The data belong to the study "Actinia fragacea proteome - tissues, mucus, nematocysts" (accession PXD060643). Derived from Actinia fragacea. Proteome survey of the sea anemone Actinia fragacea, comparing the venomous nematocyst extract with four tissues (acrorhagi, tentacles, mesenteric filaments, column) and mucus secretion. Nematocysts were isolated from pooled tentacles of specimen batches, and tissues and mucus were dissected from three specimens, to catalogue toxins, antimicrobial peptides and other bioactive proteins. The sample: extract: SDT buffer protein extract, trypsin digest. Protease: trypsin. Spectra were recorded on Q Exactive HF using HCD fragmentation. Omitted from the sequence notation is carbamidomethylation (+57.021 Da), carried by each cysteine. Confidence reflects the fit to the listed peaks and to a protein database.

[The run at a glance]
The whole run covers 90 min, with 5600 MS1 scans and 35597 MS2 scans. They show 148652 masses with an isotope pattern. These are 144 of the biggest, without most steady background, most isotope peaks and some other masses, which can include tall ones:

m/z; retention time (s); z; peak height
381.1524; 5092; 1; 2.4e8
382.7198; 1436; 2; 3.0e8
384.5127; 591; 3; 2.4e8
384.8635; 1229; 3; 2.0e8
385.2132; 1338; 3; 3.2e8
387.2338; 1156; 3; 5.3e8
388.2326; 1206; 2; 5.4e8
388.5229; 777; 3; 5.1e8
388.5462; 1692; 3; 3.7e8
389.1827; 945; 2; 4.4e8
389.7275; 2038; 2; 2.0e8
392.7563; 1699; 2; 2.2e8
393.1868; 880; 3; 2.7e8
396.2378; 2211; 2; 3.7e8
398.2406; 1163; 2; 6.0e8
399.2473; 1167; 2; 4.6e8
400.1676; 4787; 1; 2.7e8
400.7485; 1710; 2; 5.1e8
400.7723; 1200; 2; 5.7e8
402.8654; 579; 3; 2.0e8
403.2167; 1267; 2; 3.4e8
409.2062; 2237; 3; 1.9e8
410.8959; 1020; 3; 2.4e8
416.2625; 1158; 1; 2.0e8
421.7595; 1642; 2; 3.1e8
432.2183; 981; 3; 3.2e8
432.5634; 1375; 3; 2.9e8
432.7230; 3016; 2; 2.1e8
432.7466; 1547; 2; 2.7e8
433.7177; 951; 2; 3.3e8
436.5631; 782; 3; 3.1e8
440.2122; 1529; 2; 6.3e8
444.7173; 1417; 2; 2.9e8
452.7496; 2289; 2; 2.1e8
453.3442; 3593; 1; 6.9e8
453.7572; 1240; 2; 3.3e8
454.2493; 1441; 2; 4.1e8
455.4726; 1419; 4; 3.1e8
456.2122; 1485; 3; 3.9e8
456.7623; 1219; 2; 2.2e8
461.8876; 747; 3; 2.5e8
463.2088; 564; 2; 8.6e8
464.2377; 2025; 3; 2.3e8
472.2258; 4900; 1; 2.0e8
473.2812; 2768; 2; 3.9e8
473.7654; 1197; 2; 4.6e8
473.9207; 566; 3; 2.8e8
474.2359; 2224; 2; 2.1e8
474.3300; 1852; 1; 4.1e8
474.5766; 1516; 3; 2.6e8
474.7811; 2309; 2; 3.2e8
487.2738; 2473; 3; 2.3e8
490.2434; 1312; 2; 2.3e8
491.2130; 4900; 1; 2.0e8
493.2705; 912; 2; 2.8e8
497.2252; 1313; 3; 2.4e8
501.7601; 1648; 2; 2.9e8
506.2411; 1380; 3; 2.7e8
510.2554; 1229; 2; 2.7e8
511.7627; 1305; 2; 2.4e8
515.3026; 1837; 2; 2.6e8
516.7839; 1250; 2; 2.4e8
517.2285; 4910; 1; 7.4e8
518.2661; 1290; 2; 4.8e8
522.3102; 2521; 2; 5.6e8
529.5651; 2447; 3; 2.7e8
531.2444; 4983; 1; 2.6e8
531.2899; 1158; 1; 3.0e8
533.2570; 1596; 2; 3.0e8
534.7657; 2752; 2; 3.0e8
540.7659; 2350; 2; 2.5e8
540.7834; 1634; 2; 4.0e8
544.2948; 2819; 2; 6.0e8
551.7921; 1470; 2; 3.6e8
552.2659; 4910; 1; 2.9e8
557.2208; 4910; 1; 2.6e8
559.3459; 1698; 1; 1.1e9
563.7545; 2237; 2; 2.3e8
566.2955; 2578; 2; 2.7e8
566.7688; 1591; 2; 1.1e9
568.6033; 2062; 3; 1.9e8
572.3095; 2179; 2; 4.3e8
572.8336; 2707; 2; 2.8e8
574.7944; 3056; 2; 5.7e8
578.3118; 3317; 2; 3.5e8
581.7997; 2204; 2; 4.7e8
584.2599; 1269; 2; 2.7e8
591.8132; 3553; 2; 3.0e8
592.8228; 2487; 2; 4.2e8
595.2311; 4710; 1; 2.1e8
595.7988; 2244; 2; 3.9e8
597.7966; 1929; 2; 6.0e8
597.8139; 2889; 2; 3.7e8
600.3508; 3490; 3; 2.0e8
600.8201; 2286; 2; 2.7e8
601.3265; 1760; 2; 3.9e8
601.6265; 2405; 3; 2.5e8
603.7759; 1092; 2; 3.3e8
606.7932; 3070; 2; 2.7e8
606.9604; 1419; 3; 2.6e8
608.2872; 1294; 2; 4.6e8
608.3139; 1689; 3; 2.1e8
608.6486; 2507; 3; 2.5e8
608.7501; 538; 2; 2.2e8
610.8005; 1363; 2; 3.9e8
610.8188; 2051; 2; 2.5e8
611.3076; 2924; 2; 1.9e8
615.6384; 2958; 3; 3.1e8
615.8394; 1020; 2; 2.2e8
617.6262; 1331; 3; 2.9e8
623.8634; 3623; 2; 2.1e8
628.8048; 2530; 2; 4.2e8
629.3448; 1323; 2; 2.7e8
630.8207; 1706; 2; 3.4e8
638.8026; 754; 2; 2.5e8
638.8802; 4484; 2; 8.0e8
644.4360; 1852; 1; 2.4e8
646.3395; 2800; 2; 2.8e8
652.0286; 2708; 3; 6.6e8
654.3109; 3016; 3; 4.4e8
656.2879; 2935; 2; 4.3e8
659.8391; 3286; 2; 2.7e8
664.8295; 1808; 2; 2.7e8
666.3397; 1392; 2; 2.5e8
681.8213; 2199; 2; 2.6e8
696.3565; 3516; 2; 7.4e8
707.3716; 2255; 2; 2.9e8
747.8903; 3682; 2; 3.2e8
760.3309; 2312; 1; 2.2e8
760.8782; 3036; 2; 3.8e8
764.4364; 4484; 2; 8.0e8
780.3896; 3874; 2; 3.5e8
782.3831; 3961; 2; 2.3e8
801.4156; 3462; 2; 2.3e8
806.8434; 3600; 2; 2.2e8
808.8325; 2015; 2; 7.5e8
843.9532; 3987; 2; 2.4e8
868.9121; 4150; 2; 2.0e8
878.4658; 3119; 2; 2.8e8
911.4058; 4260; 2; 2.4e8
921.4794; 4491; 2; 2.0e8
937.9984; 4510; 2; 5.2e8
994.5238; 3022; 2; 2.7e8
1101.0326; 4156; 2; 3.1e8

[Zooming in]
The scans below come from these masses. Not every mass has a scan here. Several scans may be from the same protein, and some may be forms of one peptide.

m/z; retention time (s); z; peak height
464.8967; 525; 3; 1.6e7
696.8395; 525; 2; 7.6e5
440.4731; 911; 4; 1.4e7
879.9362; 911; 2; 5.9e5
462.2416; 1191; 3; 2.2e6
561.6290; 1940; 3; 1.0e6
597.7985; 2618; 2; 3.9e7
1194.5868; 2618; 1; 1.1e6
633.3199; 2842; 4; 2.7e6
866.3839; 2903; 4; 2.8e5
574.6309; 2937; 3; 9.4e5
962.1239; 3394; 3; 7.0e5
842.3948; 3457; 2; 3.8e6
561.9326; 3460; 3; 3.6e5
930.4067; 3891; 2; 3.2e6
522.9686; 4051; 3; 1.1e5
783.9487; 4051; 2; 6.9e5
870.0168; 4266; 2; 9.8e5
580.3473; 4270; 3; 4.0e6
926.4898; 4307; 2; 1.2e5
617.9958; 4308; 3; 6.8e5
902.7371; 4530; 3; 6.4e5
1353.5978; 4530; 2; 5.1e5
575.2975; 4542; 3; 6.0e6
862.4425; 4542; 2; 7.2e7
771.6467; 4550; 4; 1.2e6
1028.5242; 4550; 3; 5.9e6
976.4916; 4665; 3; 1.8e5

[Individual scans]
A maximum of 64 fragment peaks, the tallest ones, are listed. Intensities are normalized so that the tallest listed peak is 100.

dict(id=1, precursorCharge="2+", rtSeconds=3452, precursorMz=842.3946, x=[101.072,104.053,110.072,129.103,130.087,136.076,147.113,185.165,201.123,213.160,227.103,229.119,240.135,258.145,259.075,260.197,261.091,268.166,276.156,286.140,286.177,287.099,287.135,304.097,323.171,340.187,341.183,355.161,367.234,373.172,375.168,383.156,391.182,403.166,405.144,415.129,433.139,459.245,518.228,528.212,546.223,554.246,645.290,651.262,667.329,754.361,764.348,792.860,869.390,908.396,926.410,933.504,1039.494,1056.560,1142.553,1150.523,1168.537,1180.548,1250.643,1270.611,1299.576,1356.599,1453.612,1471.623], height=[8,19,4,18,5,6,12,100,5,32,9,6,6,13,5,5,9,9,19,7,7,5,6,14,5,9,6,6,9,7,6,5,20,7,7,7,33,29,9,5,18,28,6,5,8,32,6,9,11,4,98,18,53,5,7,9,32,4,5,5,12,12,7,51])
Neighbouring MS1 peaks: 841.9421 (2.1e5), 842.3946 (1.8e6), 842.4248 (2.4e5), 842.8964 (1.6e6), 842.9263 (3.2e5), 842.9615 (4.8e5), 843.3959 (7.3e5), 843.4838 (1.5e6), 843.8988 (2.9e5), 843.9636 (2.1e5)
Peak assignments:
147.113 y1
276.156 y2
391.182 y3
554.246 y4
667.329 y5
754.361 y6
869.390 y7
926.410 y8
1039.494 y9
1168.537 y10
1299.576 y11
1356.599 y12
1471.623 y13
792.860 y14(2+)
213.160 b2
645.290 b6
129.103 y1-H2O
130.087 y1-NH3
258.145 y2-H2O
373.172 y3-H2O
908.396 y8-H2O
1150.523 y10-H2O
1453.612 y13-H2O
185.165 a2
201.123 internal SL
229.119 internal LN(deam)
261.091 internal ME
286.140 internal LN(deam)G
304.097 internal N(deam)GM
433.139 internal N(deam)GME
104.053 imm(M)
136.076 imm(Y)
Top hit: VLN(deam)GMEIGDSLYDEK - 0.99
Source protein: Phosphoglycerate kinase (LOC116299999, A0A6P8IBD6, Actinia tenebrosa)

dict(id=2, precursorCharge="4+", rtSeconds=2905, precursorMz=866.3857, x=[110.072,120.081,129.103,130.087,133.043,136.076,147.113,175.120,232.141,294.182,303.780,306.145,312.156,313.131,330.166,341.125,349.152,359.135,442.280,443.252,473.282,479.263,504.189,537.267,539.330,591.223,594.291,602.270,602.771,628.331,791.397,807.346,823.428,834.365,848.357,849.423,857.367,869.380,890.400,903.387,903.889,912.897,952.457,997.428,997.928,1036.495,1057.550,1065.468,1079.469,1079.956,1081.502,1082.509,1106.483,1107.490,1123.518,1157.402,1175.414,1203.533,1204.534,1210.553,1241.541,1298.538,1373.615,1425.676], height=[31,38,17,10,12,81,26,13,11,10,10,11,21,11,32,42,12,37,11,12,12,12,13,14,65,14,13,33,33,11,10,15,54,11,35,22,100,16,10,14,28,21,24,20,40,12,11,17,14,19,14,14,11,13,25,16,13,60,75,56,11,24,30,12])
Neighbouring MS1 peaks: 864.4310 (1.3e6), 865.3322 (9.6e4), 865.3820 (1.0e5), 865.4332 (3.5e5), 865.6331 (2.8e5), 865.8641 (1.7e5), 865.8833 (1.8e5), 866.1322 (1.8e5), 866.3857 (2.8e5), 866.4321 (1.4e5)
Peak assignments:
147.113 y1
890.400 y7
1106.483 y9
1203.533 y10
602.270 y10(2+)
129.103 y1-H2O
130.087 y1-NH3
903.387 b17-H2O(2+)
110.072 imm(H)
120.081 imm(F)
133.043 imm(C(cam))
136.076 imm(Y)
602.771 y10(2+) 13C
903.889 b17-H2O(2+) 13C
1107.490 y9 13C
1204.534 y10 13C
Top hit: EILHHDSSASHCSFGASKGYSPSEDNFGFYK as its M+1 isotope - 0.60
Source protein: Uncharacterized protein LOC116295620 isoform X3 (LOC116295620, A0A6P8HSK9, Actinia tenebrosa), if the peptide is right

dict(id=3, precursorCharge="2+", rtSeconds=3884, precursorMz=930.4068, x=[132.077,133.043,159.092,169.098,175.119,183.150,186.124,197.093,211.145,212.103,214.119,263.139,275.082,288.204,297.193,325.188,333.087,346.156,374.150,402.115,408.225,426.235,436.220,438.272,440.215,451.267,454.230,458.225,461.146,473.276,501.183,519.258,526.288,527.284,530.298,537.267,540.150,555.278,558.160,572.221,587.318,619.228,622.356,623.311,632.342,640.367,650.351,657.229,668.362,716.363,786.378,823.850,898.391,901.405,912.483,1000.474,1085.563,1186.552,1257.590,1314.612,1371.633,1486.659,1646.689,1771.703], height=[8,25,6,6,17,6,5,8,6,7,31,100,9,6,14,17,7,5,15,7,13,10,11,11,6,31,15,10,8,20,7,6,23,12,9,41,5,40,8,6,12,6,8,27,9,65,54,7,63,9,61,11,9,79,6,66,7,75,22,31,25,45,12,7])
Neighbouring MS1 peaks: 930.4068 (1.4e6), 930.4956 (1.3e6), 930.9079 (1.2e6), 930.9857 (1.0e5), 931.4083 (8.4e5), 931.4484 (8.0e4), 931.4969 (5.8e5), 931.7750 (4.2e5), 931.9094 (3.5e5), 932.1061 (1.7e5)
Peak assignments:
175.119 y1
288.204 y2
451.267 y3
623.311 y5
786.378 y6
901.405 y7
1000.474 y8
1186.552 y9
1257.590 y10
1314.612 y11
1371.633 y12
1486.659 y13
1646.689 y14
823.850 y14(2+)
214.119 b2
374.150 b3
197.093 b2-NH3
657.229 b7-NH3
186.124 a2
346.156 a3
275.082 internal NC
333.087 internal CN(deam)G
133.043 imm(C(cam))
159.092 imm(W)
Top hit: VNCN(deam)GGAWVDYGDYLR - 0.99
Source protein: Uncharacterized protein LOC116295620 isoform X3 (LOC116295620, A0A6P8HSK9, Actinia tenebrosa)

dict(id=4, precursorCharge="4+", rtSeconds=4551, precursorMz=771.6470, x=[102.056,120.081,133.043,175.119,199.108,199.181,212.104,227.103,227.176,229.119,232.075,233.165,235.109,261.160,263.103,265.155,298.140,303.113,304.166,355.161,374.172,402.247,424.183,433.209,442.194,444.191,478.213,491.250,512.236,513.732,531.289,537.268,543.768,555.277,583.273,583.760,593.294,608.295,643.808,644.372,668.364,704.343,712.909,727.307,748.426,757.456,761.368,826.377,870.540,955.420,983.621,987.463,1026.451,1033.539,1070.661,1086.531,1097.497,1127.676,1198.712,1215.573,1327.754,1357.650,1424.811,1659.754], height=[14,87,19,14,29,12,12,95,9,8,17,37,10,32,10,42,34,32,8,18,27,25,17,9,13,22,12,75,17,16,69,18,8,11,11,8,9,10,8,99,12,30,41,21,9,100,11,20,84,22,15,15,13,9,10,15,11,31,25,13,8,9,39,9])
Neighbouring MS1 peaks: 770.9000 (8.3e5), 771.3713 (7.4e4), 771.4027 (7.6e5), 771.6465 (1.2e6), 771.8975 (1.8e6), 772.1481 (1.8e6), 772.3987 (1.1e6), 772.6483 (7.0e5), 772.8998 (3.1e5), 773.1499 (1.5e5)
Peak assignments:
175.119 y1
402.247 y3
531.289 y4
644.372 y5
757.456 y6
870.540 y7
983.621 y8
1070.661 y9
1127.676 y10
1198.712 y11
1327.754 y12
1424.811 y13
712.909 y13(2+)
748.426 y14(2+)
261.160 b2
704.343 b6
761.368 b7
987.463 b9
1086.531 b10
1215.573 b11
1357.650 b13
1659.754 b16
233.165 a2
199.108 internal PE-CO
199.181 internal II-CO
227.103 internal PE
227.176 internal II
229.119 internal EV
232.075 internal AC
298.140 internal APE
303.113 internal AAC
355.161 internal PEAG
442.194 internal PEAGS
444.191 internal PSCV
555.277 internal PEAGSI
102.056 imm(E)
120.081 imm(F)
133.043 imm(C(cam))
Top hit: FLPSCVGPEVEAACAAPEAGSIILLENLR - 0.99
Source protein: Phosphoglycerate kinase (LOC116299999, A0A6P8IBD6, Actinia tenebrosa)

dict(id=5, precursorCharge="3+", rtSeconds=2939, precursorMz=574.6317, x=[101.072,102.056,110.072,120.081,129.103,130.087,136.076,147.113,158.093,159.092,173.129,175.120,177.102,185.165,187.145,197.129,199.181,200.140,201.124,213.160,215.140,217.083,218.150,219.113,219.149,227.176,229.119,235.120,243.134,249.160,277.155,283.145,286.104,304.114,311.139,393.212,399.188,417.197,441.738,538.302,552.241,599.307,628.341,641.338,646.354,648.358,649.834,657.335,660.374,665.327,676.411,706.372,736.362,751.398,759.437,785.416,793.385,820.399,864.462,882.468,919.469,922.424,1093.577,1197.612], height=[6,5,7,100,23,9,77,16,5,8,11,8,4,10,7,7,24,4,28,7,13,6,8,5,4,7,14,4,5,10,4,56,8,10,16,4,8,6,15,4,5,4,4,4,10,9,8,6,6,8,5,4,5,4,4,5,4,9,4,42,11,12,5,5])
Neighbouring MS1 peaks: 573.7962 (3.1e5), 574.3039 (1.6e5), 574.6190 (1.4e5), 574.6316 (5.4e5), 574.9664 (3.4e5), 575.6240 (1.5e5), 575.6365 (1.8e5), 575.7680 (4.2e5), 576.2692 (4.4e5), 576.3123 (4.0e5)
Peak assignments:
147.113 y1
218.150 y2
648.358 y6
785.416 y7
393.212 y7(2+)
882.468 y8
441.738 y8(2+)
1197.612 y11
599.307 y11(2+)
649.834 y12(2+)
706.372 y13(2+)
311.139 b2
129.103 y1-H2O
130.087 y1-NH3
200.140 y2-H2O
201.124 y2-NH3
864.462 y8-H2O
283.145 a2
187.145 internal IT-CO
197.129 internal IT-H2O
215.140 internal IT
217.083 internal TD
235.120 internal PH
243.134 internal EI
249.160 internal YI-CO
277.155 internal YI
286.104 internal TDS-H2O
304.114 internal TDS
417.197 internal ITDS
552.241 internal PHSTE
665.327 internal PHSTEI
102.056 imm(E)
110.072 imm(H)
120.081 imm(F)
136.076 imm(Y)
Top hit: FYITDSLPHSTEIAK - 0.99
Source protein: Ribose-phosphate pyrophosphokinase 4-like (LOC116308110, A0A6P8J9A0, Actinia tenebrosa)

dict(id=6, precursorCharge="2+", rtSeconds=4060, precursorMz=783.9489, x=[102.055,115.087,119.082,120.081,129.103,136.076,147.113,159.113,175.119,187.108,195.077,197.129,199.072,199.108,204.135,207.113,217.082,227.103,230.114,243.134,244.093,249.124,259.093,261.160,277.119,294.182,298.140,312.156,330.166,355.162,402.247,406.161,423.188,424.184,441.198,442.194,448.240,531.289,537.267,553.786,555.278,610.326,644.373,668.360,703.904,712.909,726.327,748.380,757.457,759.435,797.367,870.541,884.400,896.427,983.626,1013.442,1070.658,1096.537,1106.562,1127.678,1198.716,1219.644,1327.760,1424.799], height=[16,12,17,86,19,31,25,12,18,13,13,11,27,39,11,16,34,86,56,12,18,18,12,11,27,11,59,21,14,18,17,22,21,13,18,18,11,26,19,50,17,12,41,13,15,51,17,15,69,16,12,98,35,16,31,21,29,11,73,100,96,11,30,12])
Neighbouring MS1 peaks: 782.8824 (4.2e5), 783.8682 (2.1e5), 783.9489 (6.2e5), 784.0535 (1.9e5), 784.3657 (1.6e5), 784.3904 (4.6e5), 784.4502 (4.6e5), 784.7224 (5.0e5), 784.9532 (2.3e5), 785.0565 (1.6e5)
Against scan 4, the neutral mass is about 1516.68 Da lighter. Shared peaks include that scan's y7, y8, y9, y10, y11, y12, y13 and y13(2+).
Peak assignments:
175.119 y1
402.247 y3
531.289 y4
644.373 y5
757.457 y6
870.541 y7
983.626 y8
1070.658 y9
1127.678 y10
1198.716 y11
1327.760 y12
1424.799 y13
712.909 y13(2+)
703.904 y13-H2O(2+)
115.087 a2
298.140 internal APE
355.162 internal PEAG
442.194 internal PEAGS
555.278 internal PEAGSI
102.055 imm(E)
Top hit: AAPEAGSIILLENLR - 0.99
Source protein: Phosphoglycerate kinase (LOC116299999, A0A6P8IBD6, Actinia tenebrosa)

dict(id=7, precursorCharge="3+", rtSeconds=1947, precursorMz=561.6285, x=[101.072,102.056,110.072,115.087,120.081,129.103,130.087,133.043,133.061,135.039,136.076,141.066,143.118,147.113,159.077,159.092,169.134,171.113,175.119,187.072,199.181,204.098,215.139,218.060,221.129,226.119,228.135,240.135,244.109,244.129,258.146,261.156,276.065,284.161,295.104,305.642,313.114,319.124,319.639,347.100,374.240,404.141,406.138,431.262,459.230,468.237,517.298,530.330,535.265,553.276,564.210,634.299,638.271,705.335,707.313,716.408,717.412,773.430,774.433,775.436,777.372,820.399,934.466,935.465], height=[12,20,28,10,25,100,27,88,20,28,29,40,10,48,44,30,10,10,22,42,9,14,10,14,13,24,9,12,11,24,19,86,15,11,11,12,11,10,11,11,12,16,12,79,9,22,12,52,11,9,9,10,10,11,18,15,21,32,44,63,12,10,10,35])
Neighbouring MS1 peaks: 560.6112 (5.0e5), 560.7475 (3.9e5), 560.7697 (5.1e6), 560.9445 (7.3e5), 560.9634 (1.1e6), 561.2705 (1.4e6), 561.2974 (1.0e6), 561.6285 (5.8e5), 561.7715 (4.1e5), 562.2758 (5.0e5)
Peak assignments:
147.113 y1
517.298 y5
244.129 b2
638.271 b5
319.639 b5(2+)
129.103 y1-H2O
130.087 y1-NH3
258.146 y2-H2O
226.119 b2-H2O
102.056 imm(E)
110.072 imm(H)
133.043 imm(C(cam))
Top hit: KDCPHVESLVAGIEK as its M+1 isotope - 0.75
Source protein: Uncharacterized protein LOC116306837 (LOC116306837, A0A6P8IZ83, Actinia tenebrosa), if the peptide is right

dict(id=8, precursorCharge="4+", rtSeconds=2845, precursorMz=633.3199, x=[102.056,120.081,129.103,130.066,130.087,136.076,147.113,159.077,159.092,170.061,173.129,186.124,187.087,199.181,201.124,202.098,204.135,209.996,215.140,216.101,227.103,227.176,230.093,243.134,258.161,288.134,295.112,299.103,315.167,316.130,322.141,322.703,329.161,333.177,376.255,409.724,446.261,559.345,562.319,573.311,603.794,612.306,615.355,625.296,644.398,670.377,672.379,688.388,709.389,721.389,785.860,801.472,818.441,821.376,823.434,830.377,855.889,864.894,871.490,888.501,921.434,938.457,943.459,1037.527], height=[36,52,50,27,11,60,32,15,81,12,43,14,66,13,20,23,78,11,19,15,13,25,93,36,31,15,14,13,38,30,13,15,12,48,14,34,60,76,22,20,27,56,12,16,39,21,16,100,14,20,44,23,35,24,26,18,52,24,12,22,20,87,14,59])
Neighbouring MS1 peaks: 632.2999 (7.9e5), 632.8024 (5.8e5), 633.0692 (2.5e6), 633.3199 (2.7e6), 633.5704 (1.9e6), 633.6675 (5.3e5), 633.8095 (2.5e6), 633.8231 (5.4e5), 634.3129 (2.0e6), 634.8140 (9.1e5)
Peak assignments:
147.113 y1
204.135 y2
333.177 y3
446.261 y4
559.345 y5
688.388 y6
801.472 y7
888.501 y8
316.130 b2
785.860 b15(2+)
821.376 b16(2+)
864.894 b17(2+)
921.434 b18(2+)
129.103 y1-H2O
130.087 y1-NH3
186.124 y2-H2O
315.167 y3-H2O
670.377 y6-H2O
855.889 b17-H2O(2+)
288.134 a2
102.056 imm(E)
159.092 imm(W)
Top hit: WETEDKVSHVSTGGGASLELLEGK as its M+1 isotope - 0.90
Source protein: Phosphoglycerate kinase (LOC116299999, A0A6P8IBD6, Actinia tenebrosa)

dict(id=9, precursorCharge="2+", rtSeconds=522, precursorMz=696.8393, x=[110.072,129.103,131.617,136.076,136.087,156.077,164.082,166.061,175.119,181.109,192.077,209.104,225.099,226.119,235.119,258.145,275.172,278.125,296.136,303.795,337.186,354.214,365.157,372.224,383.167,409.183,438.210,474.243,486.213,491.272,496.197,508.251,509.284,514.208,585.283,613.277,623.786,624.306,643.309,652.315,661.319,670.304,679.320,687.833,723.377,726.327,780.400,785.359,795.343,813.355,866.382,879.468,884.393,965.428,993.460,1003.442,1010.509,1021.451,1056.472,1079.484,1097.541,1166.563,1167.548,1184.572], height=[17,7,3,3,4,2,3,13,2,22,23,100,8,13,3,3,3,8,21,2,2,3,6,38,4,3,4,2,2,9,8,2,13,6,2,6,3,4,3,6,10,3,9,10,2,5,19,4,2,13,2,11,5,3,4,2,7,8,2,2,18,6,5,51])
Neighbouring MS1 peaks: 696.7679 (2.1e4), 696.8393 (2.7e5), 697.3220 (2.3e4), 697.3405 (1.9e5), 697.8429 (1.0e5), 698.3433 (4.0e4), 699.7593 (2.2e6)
Peak assignments:
275.172 y2
372.224 y3
509.284 y4
624.306 y5
723.377 y6
780.400 y7
879.468 y8
1010.509 y9
1097.541 y10
1184.572 y11
661.319 y12(2+)
209.104 b2
296.136 b3
383.167 b4
514.208 b5
613.277 b6
670.304 b7
884.393 b9
1021.451 b10
623.786 b12(2+)
129.103 y1-H2O
258.145 y2-NH3
354.214 y3-H2O
491.272 y4-H2O
1166.563 y11-H2O
1167.548 y11-NH3
652.315 y12-H2O(2+)
278.125 b3-H2O
365.157 b4-H2O
496.197 b5-H2O
866.382 b9-H2O
1003.442 b10-H2O
181.109 a2
486.213 a5
585.283 a6
993.460 a10
687.833 parent-H2O(2+)
225.099 internal HS
226.119 internal PQ
235.119 internal HP
409.183 internal GVDH
110.072 imm(H)
Top hit: AHSSMVGVDHPQK - 0.99
Source protein: Phosphoglycerate kinase (LOC116299999, A0A6P8IBD6, Actinia tenebrosa)

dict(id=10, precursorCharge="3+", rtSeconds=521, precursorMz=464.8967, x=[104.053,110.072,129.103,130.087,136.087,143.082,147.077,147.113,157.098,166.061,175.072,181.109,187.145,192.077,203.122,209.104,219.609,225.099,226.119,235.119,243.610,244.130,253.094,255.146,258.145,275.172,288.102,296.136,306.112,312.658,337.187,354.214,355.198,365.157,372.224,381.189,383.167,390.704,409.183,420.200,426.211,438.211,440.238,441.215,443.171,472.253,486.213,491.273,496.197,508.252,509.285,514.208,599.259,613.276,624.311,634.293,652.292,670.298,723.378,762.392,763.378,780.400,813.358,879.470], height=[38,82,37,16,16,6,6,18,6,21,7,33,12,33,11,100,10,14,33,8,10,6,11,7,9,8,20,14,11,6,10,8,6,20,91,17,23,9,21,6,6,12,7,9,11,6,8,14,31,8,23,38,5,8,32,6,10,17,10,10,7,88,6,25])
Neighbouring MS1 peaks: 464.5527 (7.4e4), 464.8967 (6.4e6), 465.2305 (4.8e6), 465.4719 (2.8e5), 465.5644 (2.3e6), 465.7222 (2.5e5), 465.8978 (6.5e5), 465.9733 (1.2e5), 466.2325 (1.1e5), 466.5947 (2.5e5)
The same neutral mass as scan 9, in a different charge state and at about the same time. Shared peaks include that scan's b7, y2, y3, y4, y5, y6, y7 and y8.
Peak assignments:
147.113 y1
275.172 y2
372.224 y3
509.285 y4
255.146 y4(2+)
624.311 y5
312.658 y5(2+)
723.378 y6
780.400 y7
390.704 y7(2+)
879.470 y8
440.238 y8(2+)
441.215 y12(3+)
209.104 b2
296.136 b3
383.167 b4
514.208 b5
613.276 b6
670.298 b7
129.103 y1-H2O
130.087 y1-NH3
258.145 y2-NH3
354.214 y3-H2O
355.198 y3-NH3
491.273 y4-H2O
762.392 y7-H2O
763.378 y7-NH3
365.157 b4-H2O
496.197 b5-H2O
652.292 b7-H2O
181.109 a2
486.213 a5
147.077 internal SS-CO
157.098 internal VG
175.072 internal SS
225.099 internal HS
226.119 internal PQ
235.119 internal HP
253.094 internal DH
288.102 internal SSM-H2O
306.112 internal SSM
409.183 internal GVDH
443.171 internal HSSM
104.053 imm(M)
110.072 imm(H)
Top hit: AHSSMVGVDHPQK - 0.99
Source protein: Phosphoglycerate kinase (LOC116299999, A0A6P8IBD6, Actinia tenebrosa)

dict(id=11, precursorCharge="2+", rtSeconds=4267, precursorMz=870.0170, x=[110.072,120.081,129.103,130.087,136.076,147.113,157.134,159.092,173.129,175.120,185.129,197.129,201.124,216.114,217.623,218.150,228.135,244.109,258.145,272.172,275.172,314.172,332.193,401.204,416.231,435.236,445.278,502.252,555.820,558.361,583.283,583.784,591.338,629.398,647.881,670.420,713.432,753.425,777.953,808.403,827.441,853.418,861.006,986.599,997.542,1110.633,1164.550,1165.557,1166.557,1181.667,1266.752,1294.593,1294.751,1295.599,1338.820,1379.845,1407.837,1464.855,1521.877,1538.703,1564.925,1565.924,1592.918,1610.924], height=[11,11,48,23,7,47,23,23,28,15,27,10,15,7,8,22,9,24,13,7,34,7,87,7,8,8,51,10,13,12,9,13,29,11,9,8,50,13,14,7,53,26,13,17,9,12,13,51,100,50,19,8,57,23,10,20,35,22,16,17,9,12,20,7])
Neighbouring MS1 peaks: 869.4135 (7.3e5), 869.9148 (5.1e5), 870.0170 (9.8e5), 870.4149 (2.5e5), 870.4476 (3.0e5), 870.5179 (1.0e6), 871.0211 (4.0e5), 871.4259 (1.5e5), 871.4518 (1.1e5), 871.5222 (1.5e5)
Peak assignments:
147.113 y1
218.150 y2
275.172 y3
332.193 y4
445.278 y5
558.361 y6
629.398 y7
986.599 y10
1338.820 y13
713.432 y14(2+)
777.953 y15(2+)
185.129 b2
314.172 b3
401.204 b4
753.425 b7
997.542 b9
1110.633 b10
555.820 b10(2+)
1181.667 b11
591.338 b11(2+)
1294.751 b12
647.881 b12(2+)
1407.837 b13
1464.855 b14
1521.877 b15
1592.918 b16
129.103 y1-H2O
130.087 y1-NH3
201.124 y2-NH3
258.145 y3-NH3
157.134 a2
1266.752 a12
1379.845 a13
1564.925 a16
861.006 parent-H2O(2+)
197.129 internal PV
228.135 internal LGG
120.081 imm(F)
1565.924 a16 13C
Top hit: ALESPVRPFLAILGGAK - 0.99
Source protein: Phosphoglycerate kinase (LOC116299999, A0A6P8IBD6, Actinia tenebrosa)

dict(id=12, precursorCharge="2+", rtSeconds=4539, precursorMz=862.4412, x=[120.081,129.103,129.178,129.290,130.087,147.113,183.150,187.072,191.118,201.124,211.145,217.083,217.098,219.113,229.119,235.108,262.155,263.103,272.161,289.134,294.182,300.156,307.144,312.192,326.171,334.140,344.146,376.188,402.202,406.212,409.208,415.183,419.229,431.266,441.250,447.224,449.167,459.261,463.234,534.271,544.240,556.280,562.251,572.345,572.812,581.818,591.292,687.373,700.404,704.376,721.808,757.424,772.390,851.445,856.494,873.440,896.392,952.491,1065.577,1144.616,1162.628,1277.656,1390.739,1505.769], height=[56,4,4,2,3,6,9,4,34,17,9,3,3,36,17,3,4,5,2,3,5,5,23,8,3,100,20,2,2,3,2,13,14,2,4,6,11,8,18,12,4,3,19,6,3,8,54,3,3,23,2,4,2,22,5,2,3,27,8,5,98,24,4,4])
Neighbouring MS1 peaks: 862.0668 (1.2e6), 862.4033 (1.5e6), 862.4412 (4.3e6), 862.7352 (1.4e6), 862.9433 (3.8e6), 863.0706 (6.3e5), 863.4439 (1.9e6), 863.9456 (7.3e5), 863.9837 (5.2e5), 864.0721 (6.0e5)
Peak assignments:
147.113 y1
307.144 y2
406.212 y3
463.234 y4
534.271 y5
591.292 y6
704.376 y7
851.445 y8
952.491 y9
1065.577 y10
1162.628 y11
581.818 y11(2+)
1277.656 y12
1390.739 y13
1505.769 y14
219.113 b2
334.140 b3
447.224 b4
562.251 b5
772.390 b7
873.440 b8
129.103 y1-H2O
130.087 y1-NH3
289.134 y2-H2O
1144.616 y11-H2O
572.812 y11-H2O(2+)
544.240 b5-H2O
191.118 a2
419.229 a4
183.150 internal PL-CO
187.072 internal AD
201.124 internal DL-CO
211.145 internal PL
229.119 internal DL
294.182 internal PLT-H2O
300.156 internal ADL
312.192 internal PLT
326.171 internal LN(deam)P
344.146 internal DLN(deam)
415.183 internal ADLN(deam)
459.261 internal PLTF
572.345 internal PLTFI
120.081 imm(F)
Top hit: FADLN(deam)PLTFIGAGVCK - 0.99
Source protein: Uncharacterized protein LOC116295620 isoform X3 (LOC116295620, A0A6P8HSK9, Actinia tenebrosa)

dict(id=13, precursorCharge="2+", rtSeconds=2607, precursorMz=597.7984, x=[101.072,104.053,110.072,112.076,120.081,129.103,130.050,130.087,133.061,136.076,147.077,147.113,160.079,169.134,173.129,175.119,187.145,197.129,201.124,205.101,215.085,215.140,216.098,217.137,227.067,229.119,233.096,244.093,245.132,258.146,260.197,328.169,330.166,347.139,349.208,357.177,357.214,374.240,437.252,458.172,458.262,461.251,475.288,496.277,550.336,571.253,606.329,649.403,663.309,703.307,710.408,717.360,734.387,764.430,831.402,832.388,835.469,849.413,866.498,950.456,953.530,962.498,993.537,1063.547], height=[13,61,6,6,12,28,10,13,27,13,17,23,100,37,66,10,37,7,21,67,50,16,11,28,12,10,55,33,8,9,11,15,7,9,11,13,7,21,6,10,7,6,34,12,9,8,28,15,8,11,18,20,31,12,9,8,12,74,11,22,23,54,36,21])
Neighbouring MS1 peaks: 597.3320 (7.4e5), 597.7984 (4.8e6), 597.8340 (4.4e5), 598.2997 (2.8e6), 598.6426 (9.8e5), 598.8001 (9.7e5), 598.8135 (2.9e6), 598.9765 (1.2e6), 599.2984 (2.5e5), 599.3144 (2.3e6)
Peak assignments:
147.113 y1
260.197 y2
374.240 y3
475.288 y4
606.329 y5
734.387 y6
849.413 y7
962.498 y8
1063.547 y9
233.096 b2
129.103 y1-H2O
130.087 y1-NH3
357.214 y3-NH3
458.262 y4-NH3
717.360 y6-NH3
831.402 y7-H2O
832.388 y7-NH3
215.085 b2-H2O
328.169 b3-H2O
571.253 b5-H2O
205.101 a2
187.145 internal TL-CO
197.129 internal TL-H2O
201.124 internal LD-CO
215.140 internal TL
216.098 internal TN
229.119 internal LD
244.093 internal DQ
330.166 internal TLD
347.139 internal MTN
357.177 internal LDQ
101.072 imm(Q)
104.053 imm(M)
Top hit: MTLDQMTNIK - 0.99
Source protein: Uncharacterized protein LOC116295620 isoform X3 (LOC116295620, A0A6P8HSK9, Actinia tenebrosa)

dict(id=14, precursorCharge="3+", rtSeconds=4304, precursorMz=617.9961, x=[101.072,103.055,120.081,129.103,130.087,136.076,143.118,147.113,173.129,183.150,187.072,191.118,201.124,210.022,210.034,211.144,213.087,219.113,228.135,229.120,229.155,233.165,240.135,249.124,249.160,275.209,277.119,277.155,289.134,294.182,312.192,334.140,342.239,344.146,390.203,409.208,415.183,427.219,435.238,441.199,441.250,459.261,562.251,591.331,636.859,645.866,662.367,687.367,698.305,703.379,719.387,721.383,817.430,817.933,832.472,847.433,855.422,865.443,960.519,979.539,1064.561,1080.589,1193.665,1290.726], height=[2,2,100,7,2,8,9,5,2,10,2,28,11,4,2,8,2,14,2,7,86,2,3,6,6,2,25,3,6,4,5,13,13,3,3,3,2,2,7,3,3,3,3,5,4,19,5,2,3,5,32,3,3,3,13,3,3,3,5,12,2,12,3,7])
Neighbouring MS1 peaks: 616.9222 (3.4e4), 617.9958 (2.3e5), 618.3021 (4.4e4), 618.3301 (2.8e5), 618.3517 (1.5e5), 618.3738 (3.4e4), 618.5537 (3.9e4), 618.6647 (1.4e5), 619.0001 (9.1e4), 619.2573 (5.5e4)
Relative to scan 12, the neutral mass is about 128.10 Da heavier. The peaks in common include that scan's b2, b3, b5 and y1. Shifted by that mass: scan 12's y2 to 435.238 (y3 here), y4 to 591.331 (y5 here), y5 to 662.367 (y6 here), y6 to 719.387 (y7 here), y7 to 832.472 (y8 here).
Peak assignments:
147.113 y1
275.209 y2
435.238 y3
591.331 y5
662.367 y6
719.387 y7
832.472 y8
979.539 y9
1080.589 y10
1193.665 y11
1290.726 y12
645.866 y12(2+)
703.379 y13(2+)
817.430 y15(2+)
219.113 b2
334.140 b3
562.251 b5
129.103 y1-H2O
130.087 y1-NH3
636.859 y12-H2O(2+)
855.422 b8-H2O
191.118 a2
183.150 internal PL-CO
187.072 internal AD
201.124 internal DL-CO
211.144 internal PL
213.087 internal N(deam)P
228.135 internal AGV
229.120 internal DL
249.124 internal TF
289.134 internal CK
294.182 internal PLT-H2O
312.192 internal PLT
344.146 internal DLN(deam)
415.183 internal ADLN(deam)
427.219 internal N(deam)PLT
441.199 internal DLN(deam)P
459.261 internal PLTF
120.081 imm(F)
817.933 y15(2+) 13C
Top hit: FADLN(deam)PLTFIGAGVCKK - 0.99
Source protein: Uncharacterized protein LOC116295620 isoform X3 (LOC116295620, A0A6P8HSK9, Actinia tenebrosa)

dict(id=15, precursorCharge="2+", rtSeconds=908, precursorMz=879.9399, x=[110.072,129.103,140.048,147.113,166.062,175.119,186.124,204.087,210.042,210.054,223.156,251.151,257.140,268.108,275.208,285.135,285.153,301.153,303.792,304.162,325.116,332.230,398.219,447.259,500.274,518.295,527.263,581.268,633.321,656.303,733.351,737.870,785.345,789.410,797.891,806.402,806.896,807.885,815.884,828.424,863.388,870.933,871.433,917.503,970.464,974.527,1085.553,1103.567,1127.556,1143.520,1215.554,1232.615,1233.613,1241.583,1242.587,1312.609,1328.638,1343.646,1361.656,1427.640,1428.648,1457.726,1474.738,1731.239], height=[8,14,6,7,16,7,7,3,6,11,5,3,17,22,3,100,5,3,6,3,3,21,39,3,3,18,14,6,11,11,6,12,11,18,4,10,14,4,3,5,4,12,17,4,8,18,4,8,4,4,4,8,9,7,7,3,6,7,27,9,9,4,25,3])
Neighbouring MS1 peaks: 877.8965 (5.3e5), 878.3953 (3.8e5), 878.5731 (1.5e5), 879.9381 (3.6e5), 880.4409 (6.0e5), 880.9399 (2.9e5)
Peak assignments:
147.113 y1
275.208 y2
332.230 y3
447.259 y4
518.295 y5
633.321 y6
789.410 y8
917.503 y9
974.527 y10
1103.567 y11
1232.615 y12
1361.656 y13
1474.738 y14
737.870 y14(2+)
806.402 y15(2+)
285.135 b2
398.219 b3
527.263 b4
656.303 b5
785.345 b6
970.464 b8
1241.583 b11
1312.609 b12
1427.640 b13
129.103 y1-H2O
1085.553 y11-H2O
1343.646 y13-H2O
1457.726 y14-NH3
257.140 a2
870.933 parent-H2O(2+)
871.433 parent-NH3(2+)
186.124 internal GK
223.156 internal HI-CO
251.151 internal HI
301.153 internal DGK
110.072 imm(H)
1233.613 y12 13C
1242.587 b11 13C
1428.648 b13 13C
Top hit: FHIEEEGKGVDADGKK - 0.99
Source protein: Phosphoglycerate kinase (LOC116299999, A0A6P8IBD6, Actinia tenebrosa)

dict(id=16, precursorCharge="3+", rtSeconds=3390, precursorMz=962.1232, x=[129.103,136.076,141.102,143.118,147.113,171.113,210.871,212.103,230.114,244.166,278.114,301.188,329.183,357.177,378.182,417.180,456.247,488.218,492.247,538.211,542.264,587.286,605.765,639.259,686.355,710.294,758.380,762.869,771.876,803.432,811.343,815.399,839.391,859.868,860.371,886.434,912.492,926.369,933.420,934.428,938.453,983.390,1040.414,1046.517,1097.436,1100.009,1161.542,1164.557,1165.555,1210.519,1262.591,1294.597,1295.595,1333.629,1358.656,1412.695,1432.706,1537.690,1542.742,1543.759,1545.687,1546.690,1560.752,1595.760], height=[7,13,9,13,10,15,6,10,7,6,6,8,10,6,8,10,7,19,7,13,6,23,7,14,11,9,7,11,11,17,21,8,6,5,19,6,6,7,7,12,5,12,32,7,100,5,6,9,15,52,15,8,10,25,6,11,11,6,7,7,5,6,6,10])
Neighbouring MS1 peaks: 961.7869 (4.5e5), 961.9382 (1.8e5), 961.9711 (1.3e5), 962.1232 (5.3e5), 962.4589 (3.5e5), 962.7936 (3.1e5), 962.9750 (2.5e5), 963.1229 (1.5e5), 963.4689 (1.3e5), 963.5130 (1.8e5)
Peak assignments:
147.113 y1
378.182 y3
538.211 y4
639.259 y5
710.294 y6
811.343 y7
926.369 y8
983.390 y9
1040.414 y10
1097.436 y11
1210.519 y12
605.765 y12(2+)
171.113 b2
417.180 b4
488.218 b5
587.286 b6
686.355 b7
815.399 b8
886.434 b9
1358.656 b14
1560.752 b16
129.103 y1-H2O
1542.742 b16-H2O
771.876 b16-H2O(2+)
143.118 a2
212.103 internal GAT-H2O
230.114 internal GAT
301.188 internal ATK
Top hit: AVMDAVVEATKN(deam)GATTIIGGGDTATCCAK as its M+1 isotope - 0.90
Source protein: Phosphoglycerate kinase (LOC116299999, A0A6P8IBD6, Actinia tenebrosa)

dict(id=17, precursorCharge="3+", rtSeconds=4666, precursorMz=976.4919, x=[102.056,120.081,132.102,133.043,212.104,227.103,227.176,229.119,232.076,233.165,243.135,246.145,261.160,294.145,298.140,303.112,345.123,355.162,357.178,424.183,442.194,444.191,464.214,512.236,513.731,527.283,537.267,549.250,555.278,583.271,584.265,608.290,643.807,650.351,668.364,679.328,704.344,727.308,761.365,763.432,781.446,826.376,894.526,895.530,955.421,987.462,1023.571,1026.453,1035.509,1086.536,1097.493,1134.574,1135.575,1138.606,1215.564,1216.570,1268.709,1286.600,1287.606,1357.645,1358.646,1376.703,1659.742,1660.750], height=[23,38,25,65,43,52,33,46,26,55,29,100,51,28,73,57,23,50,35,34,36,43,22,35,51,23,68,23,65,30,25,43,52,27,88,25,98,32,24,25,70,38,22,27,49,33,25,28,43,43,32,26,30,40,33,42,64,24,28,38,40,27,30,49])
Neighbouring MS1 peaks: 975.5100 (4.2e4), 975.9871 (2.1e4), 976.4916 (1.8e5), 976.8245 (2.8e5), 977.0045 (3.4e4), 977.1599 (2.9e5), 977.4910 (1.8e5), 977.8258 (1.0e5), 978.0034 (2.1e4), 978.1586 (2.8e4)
Against scan 4, this peptide measures about 156.11 Da lighter. The peaks in common include scan 4's b2, b6, b7, b9, b10, b11, b13 and b16. Shifted by that mass: scan 4's y3 to 246.145 (y2 here), y13 to 1268.709 (y12 here).
Peak assignments:
132.102 y1
246.145 y2
1268.709 y12
261.160 b2
704.344 b6
761.365 b7
987.462 b9
1086.536 b10
1215.564 b11
1286.600 b12
1357.645 b13
1659.742 b16
229.119 y2-NH3
357.178 y3-H2O
233.165 a2
298.140 internal APE
303.112 internal AAC
345.123 internal PSC
355.162 internal PEAG
442.194 internal PEAGS
444.191 internal PSCV
555.278 internal PEAGSI
102.056 imm(E)
120.081 imm(F)
133.043 imm(C(cam))
1216.570 b11 13C
1287.606 b12 13C
1358.646 b13 13C
1660.750 b16 13C
Top hit: FLPSCVGPEVEAACAAPEAGSIILLENL - 0.90
Source protein: Phosphoglycerate kinase (LOC116299999, A0A6P8IBD6, Actinia tenebrosa)

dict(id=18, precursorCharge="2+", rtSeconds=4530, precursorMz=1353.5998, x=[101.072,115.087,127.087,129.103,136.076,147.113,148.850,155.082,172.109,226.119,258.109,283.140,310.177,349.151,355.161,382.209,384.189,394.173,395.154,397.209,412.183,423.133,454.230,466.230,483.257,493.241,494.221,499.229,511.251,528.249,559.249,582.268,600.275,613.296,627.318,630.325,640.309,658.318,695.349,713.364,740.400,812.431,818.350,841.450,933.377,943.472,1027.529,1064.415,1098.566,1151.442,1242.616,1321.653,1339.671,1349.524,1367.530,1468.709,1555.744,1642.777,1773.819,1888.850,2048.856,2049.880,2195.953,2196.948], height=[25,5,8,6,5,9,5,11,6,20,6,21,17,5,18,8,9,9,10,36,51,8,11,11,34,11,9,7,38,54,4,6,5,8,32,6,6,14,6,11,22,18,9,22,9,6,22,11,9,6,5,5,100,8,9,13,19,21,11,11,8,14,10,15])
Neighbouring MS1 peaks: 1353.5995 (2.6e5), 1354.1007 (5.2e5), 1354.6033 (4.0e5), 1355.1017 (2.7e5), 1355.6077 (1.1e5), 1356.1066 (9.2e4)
Peak assignments:
147.113 y1
310.177 y2
397.209 y3
528.249 y4
627.318 y5
740.400 y6
841.450 y7
1027.529 y8
1098.566 y9
1242.616 y11
1339.671 y12
1468.709 y13
1555.744 y14
1642.777 y15
1773.819 y16
1888.850 y17
2195.953 y19
155.082 b2
283.140 b3
412.183 b4
511.251 b5
658.318 b6
818.350 b7
933.377 b8
1064.415 b9
1151.442 b10
1367.530 b12
129.103 y1-H2O
1321.653 y12-H2O
394.173 b4-H2O
395.154 b4-NH3
493.241 b5-H2O
494.221 b5-NH3
640.309 b6-H2O
1349.524 b12-H2O
127.087 a2
384.189 a4
483.257 a5
630.325 a6
226.119 internal PQ
258.109 internal QE
355.161 internal PQE
423.133 internal FCD
454.230 internal PQEV
499.229 internal PGSAW
600.275 internal PGSAWT
101.072 imm(Q)
136.076 imm(Y)
2196.948 y19 13C
Top hit: GPQEVFCDMSSEPGSAWTLVMSYK - 0.99
Source protein: Uncharacterized protein LOC116295620 isoform X3 (LOC116295620, A0A6P8HSK9, Actinia tenebrosa)

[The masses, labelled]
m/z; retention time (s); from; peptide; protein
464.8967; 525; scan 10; AHSSMVGVDHPQK; Phosphoglycerate kinase (A0A6P8IBD6)
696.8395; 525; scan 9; AHSSMVGVDHPQK; Phosphoglycerate kinase (A0A6P8IBD6)
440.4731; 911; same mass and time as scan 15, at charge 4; FHIEEEGKGVDADGKK; Phosphoglycerate kinase (A0A6P8IBD6)
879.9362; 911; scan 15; FHIEEEGKGVDADGKK; Phosphoglycerate kinase (A0A6P8IBD6)
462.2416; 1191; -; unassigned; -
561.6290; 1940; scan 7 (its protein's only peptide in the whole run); KDCPHVESLVAGIEK as its M+1 isotope (uncertain); Uncharacterized protein LOC116306837 (A0A6P8IZ83), if the peptide is right (rests on one peptide)
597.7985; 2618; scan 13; MTLDQMTNIK; Uncharacterized protein LOC116295620 isoform X3 (A0A6P8HSK9)
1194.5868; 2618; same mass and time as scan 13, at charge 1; MTLDQMTNIK; Uncharacterized protein LOC116295620 isoform X3 (A0A6P8HSK9)
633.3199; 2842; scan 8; WETEDKVSHVSTGGGASLELLEGK as its M+1 isotope; Phosphoglycerate kinase (A0A6P8IBD6)
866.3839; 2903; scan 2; EILHHDSSASHCSFGASKGYSPSEDNFGFYK as its M+1 isotope (uncertain); Uncharacterized protein LOC116295620 isoform X3 (A0A6P8HSK9), if the peptide is right
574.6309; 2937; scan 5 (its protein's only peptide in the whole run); FYITDSLPHSTEIAK; Ribose-phosphate pyrophosphokinase 4-like (A0A6P8J9A0) (rests on one peptide)
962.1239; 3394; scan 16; AVMDAVVEATKN(deam)GATTIIGGGDTATCCAK as its M+1 isotope; Phosphoglycerate kinase (A0A6P8IBD6)
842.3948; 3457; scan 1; VLN(deam)GMEIGDSLYDEK; Phosphoglycerate kinase (A0A6P8IBD6)
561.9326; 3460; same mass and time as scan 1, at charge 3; VLN(deam)GMEIGDSLYDEK; Phosphoglycerate kinase (A0A6P8IBD6)
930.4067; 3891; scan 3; VNCN(deam)GGAWVDYGDYLR; Uncharacterized protein LOC116295620 isoform X3 (A0A6P8HSK9)
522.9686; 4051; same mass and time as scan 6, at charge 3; AAPEAGSIILLENLR; Phosphoglycerate kinase (A0A6P8IBD6)
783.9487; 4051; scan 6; AAPEAGSIILLENLR; Phosphoglycerate kinase (A0A6P8IBD6)
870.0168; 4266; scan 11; ALESPVRPFLAILGGAK; Phosphoglycerate kinase (A0A6P8IBD6)
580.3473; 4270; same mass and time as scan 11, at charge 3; ALESPVRPFLAILGGAK; Phosphoglycerate kinase (A0A6P8IBD6)
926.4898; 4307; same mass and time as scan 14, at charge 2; FADLN(deam)PLTFIGAGVCKK; Uncharacterized protein LOC116295620 isoform X3 (A0A6P8HSK9)
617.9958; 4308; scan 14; FADLN(deam)PLTFIGAGVCKK; Uncharacterized protein LOC116295620 isoform X3 (A0A6P8HSK9)
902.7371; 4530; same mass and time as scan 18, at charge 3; GPQEVFCDMSSEPGSAWTLVMSYK; Uncharacterized protein LOC116295620 isoform X3 (A0A6P8HSK9)
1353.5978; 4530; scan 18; GPQEVFCDMSSEPGSAWTLVMSYK; Uncharacterized protein LOC116295620 isoform X3 (A0A6P8HSK9)
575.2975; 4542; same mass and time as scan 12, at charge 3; FADLN(deam)PLTFIGAGVCK; Uncharacterized protein LOC116295620 isoform X3 (A0A6P8HSK9)
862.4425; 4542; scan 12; FADLN(deam)PLTFIGAGVCK; Uncharacterized protein LOC116295620 isoform X3 (A0A6P8HSK9)
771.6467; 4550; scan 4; FLPSCVGPEVEAACAAPEAGSIILLENLR; Phosphoglycerate kinase (A0A6P8IBD6)
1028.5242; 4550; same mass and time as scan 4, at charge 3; FLPSCVGPEVEAACAAPEAGSIILLENLR; Phosphoglycerate kinase (A0A6P8IBD6)
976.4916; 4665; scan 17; FLPSCVGPEVEAACAAPEAGSIILLENL; Phosphoglycerate kinase (A0A6P8IBD6)

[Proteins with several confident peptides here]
- Scans 1, 4, 6, 8, 9, 10, 11, 15, 16 and 17: 9 peptides of Phosphoglycerate kinase (LOC116299999, A0A6P8IBD6, Actinia tenebrosa). These scans cover residues 93-137, 170-182, 198-214, 245-259 and 352-404 of its 418 residues.
- Scans 3, 12, 13, 14 and 18: 5 peptides of Uncharacterized protein LOC116295620 isoform X3 (LOC116295620, A0A6P8HSK9, Actinia tenebrosa). These scans cover residues 81-104, 138-147, 155-170 and 173-189 of its 268 residues. Scan 2 may belong here too.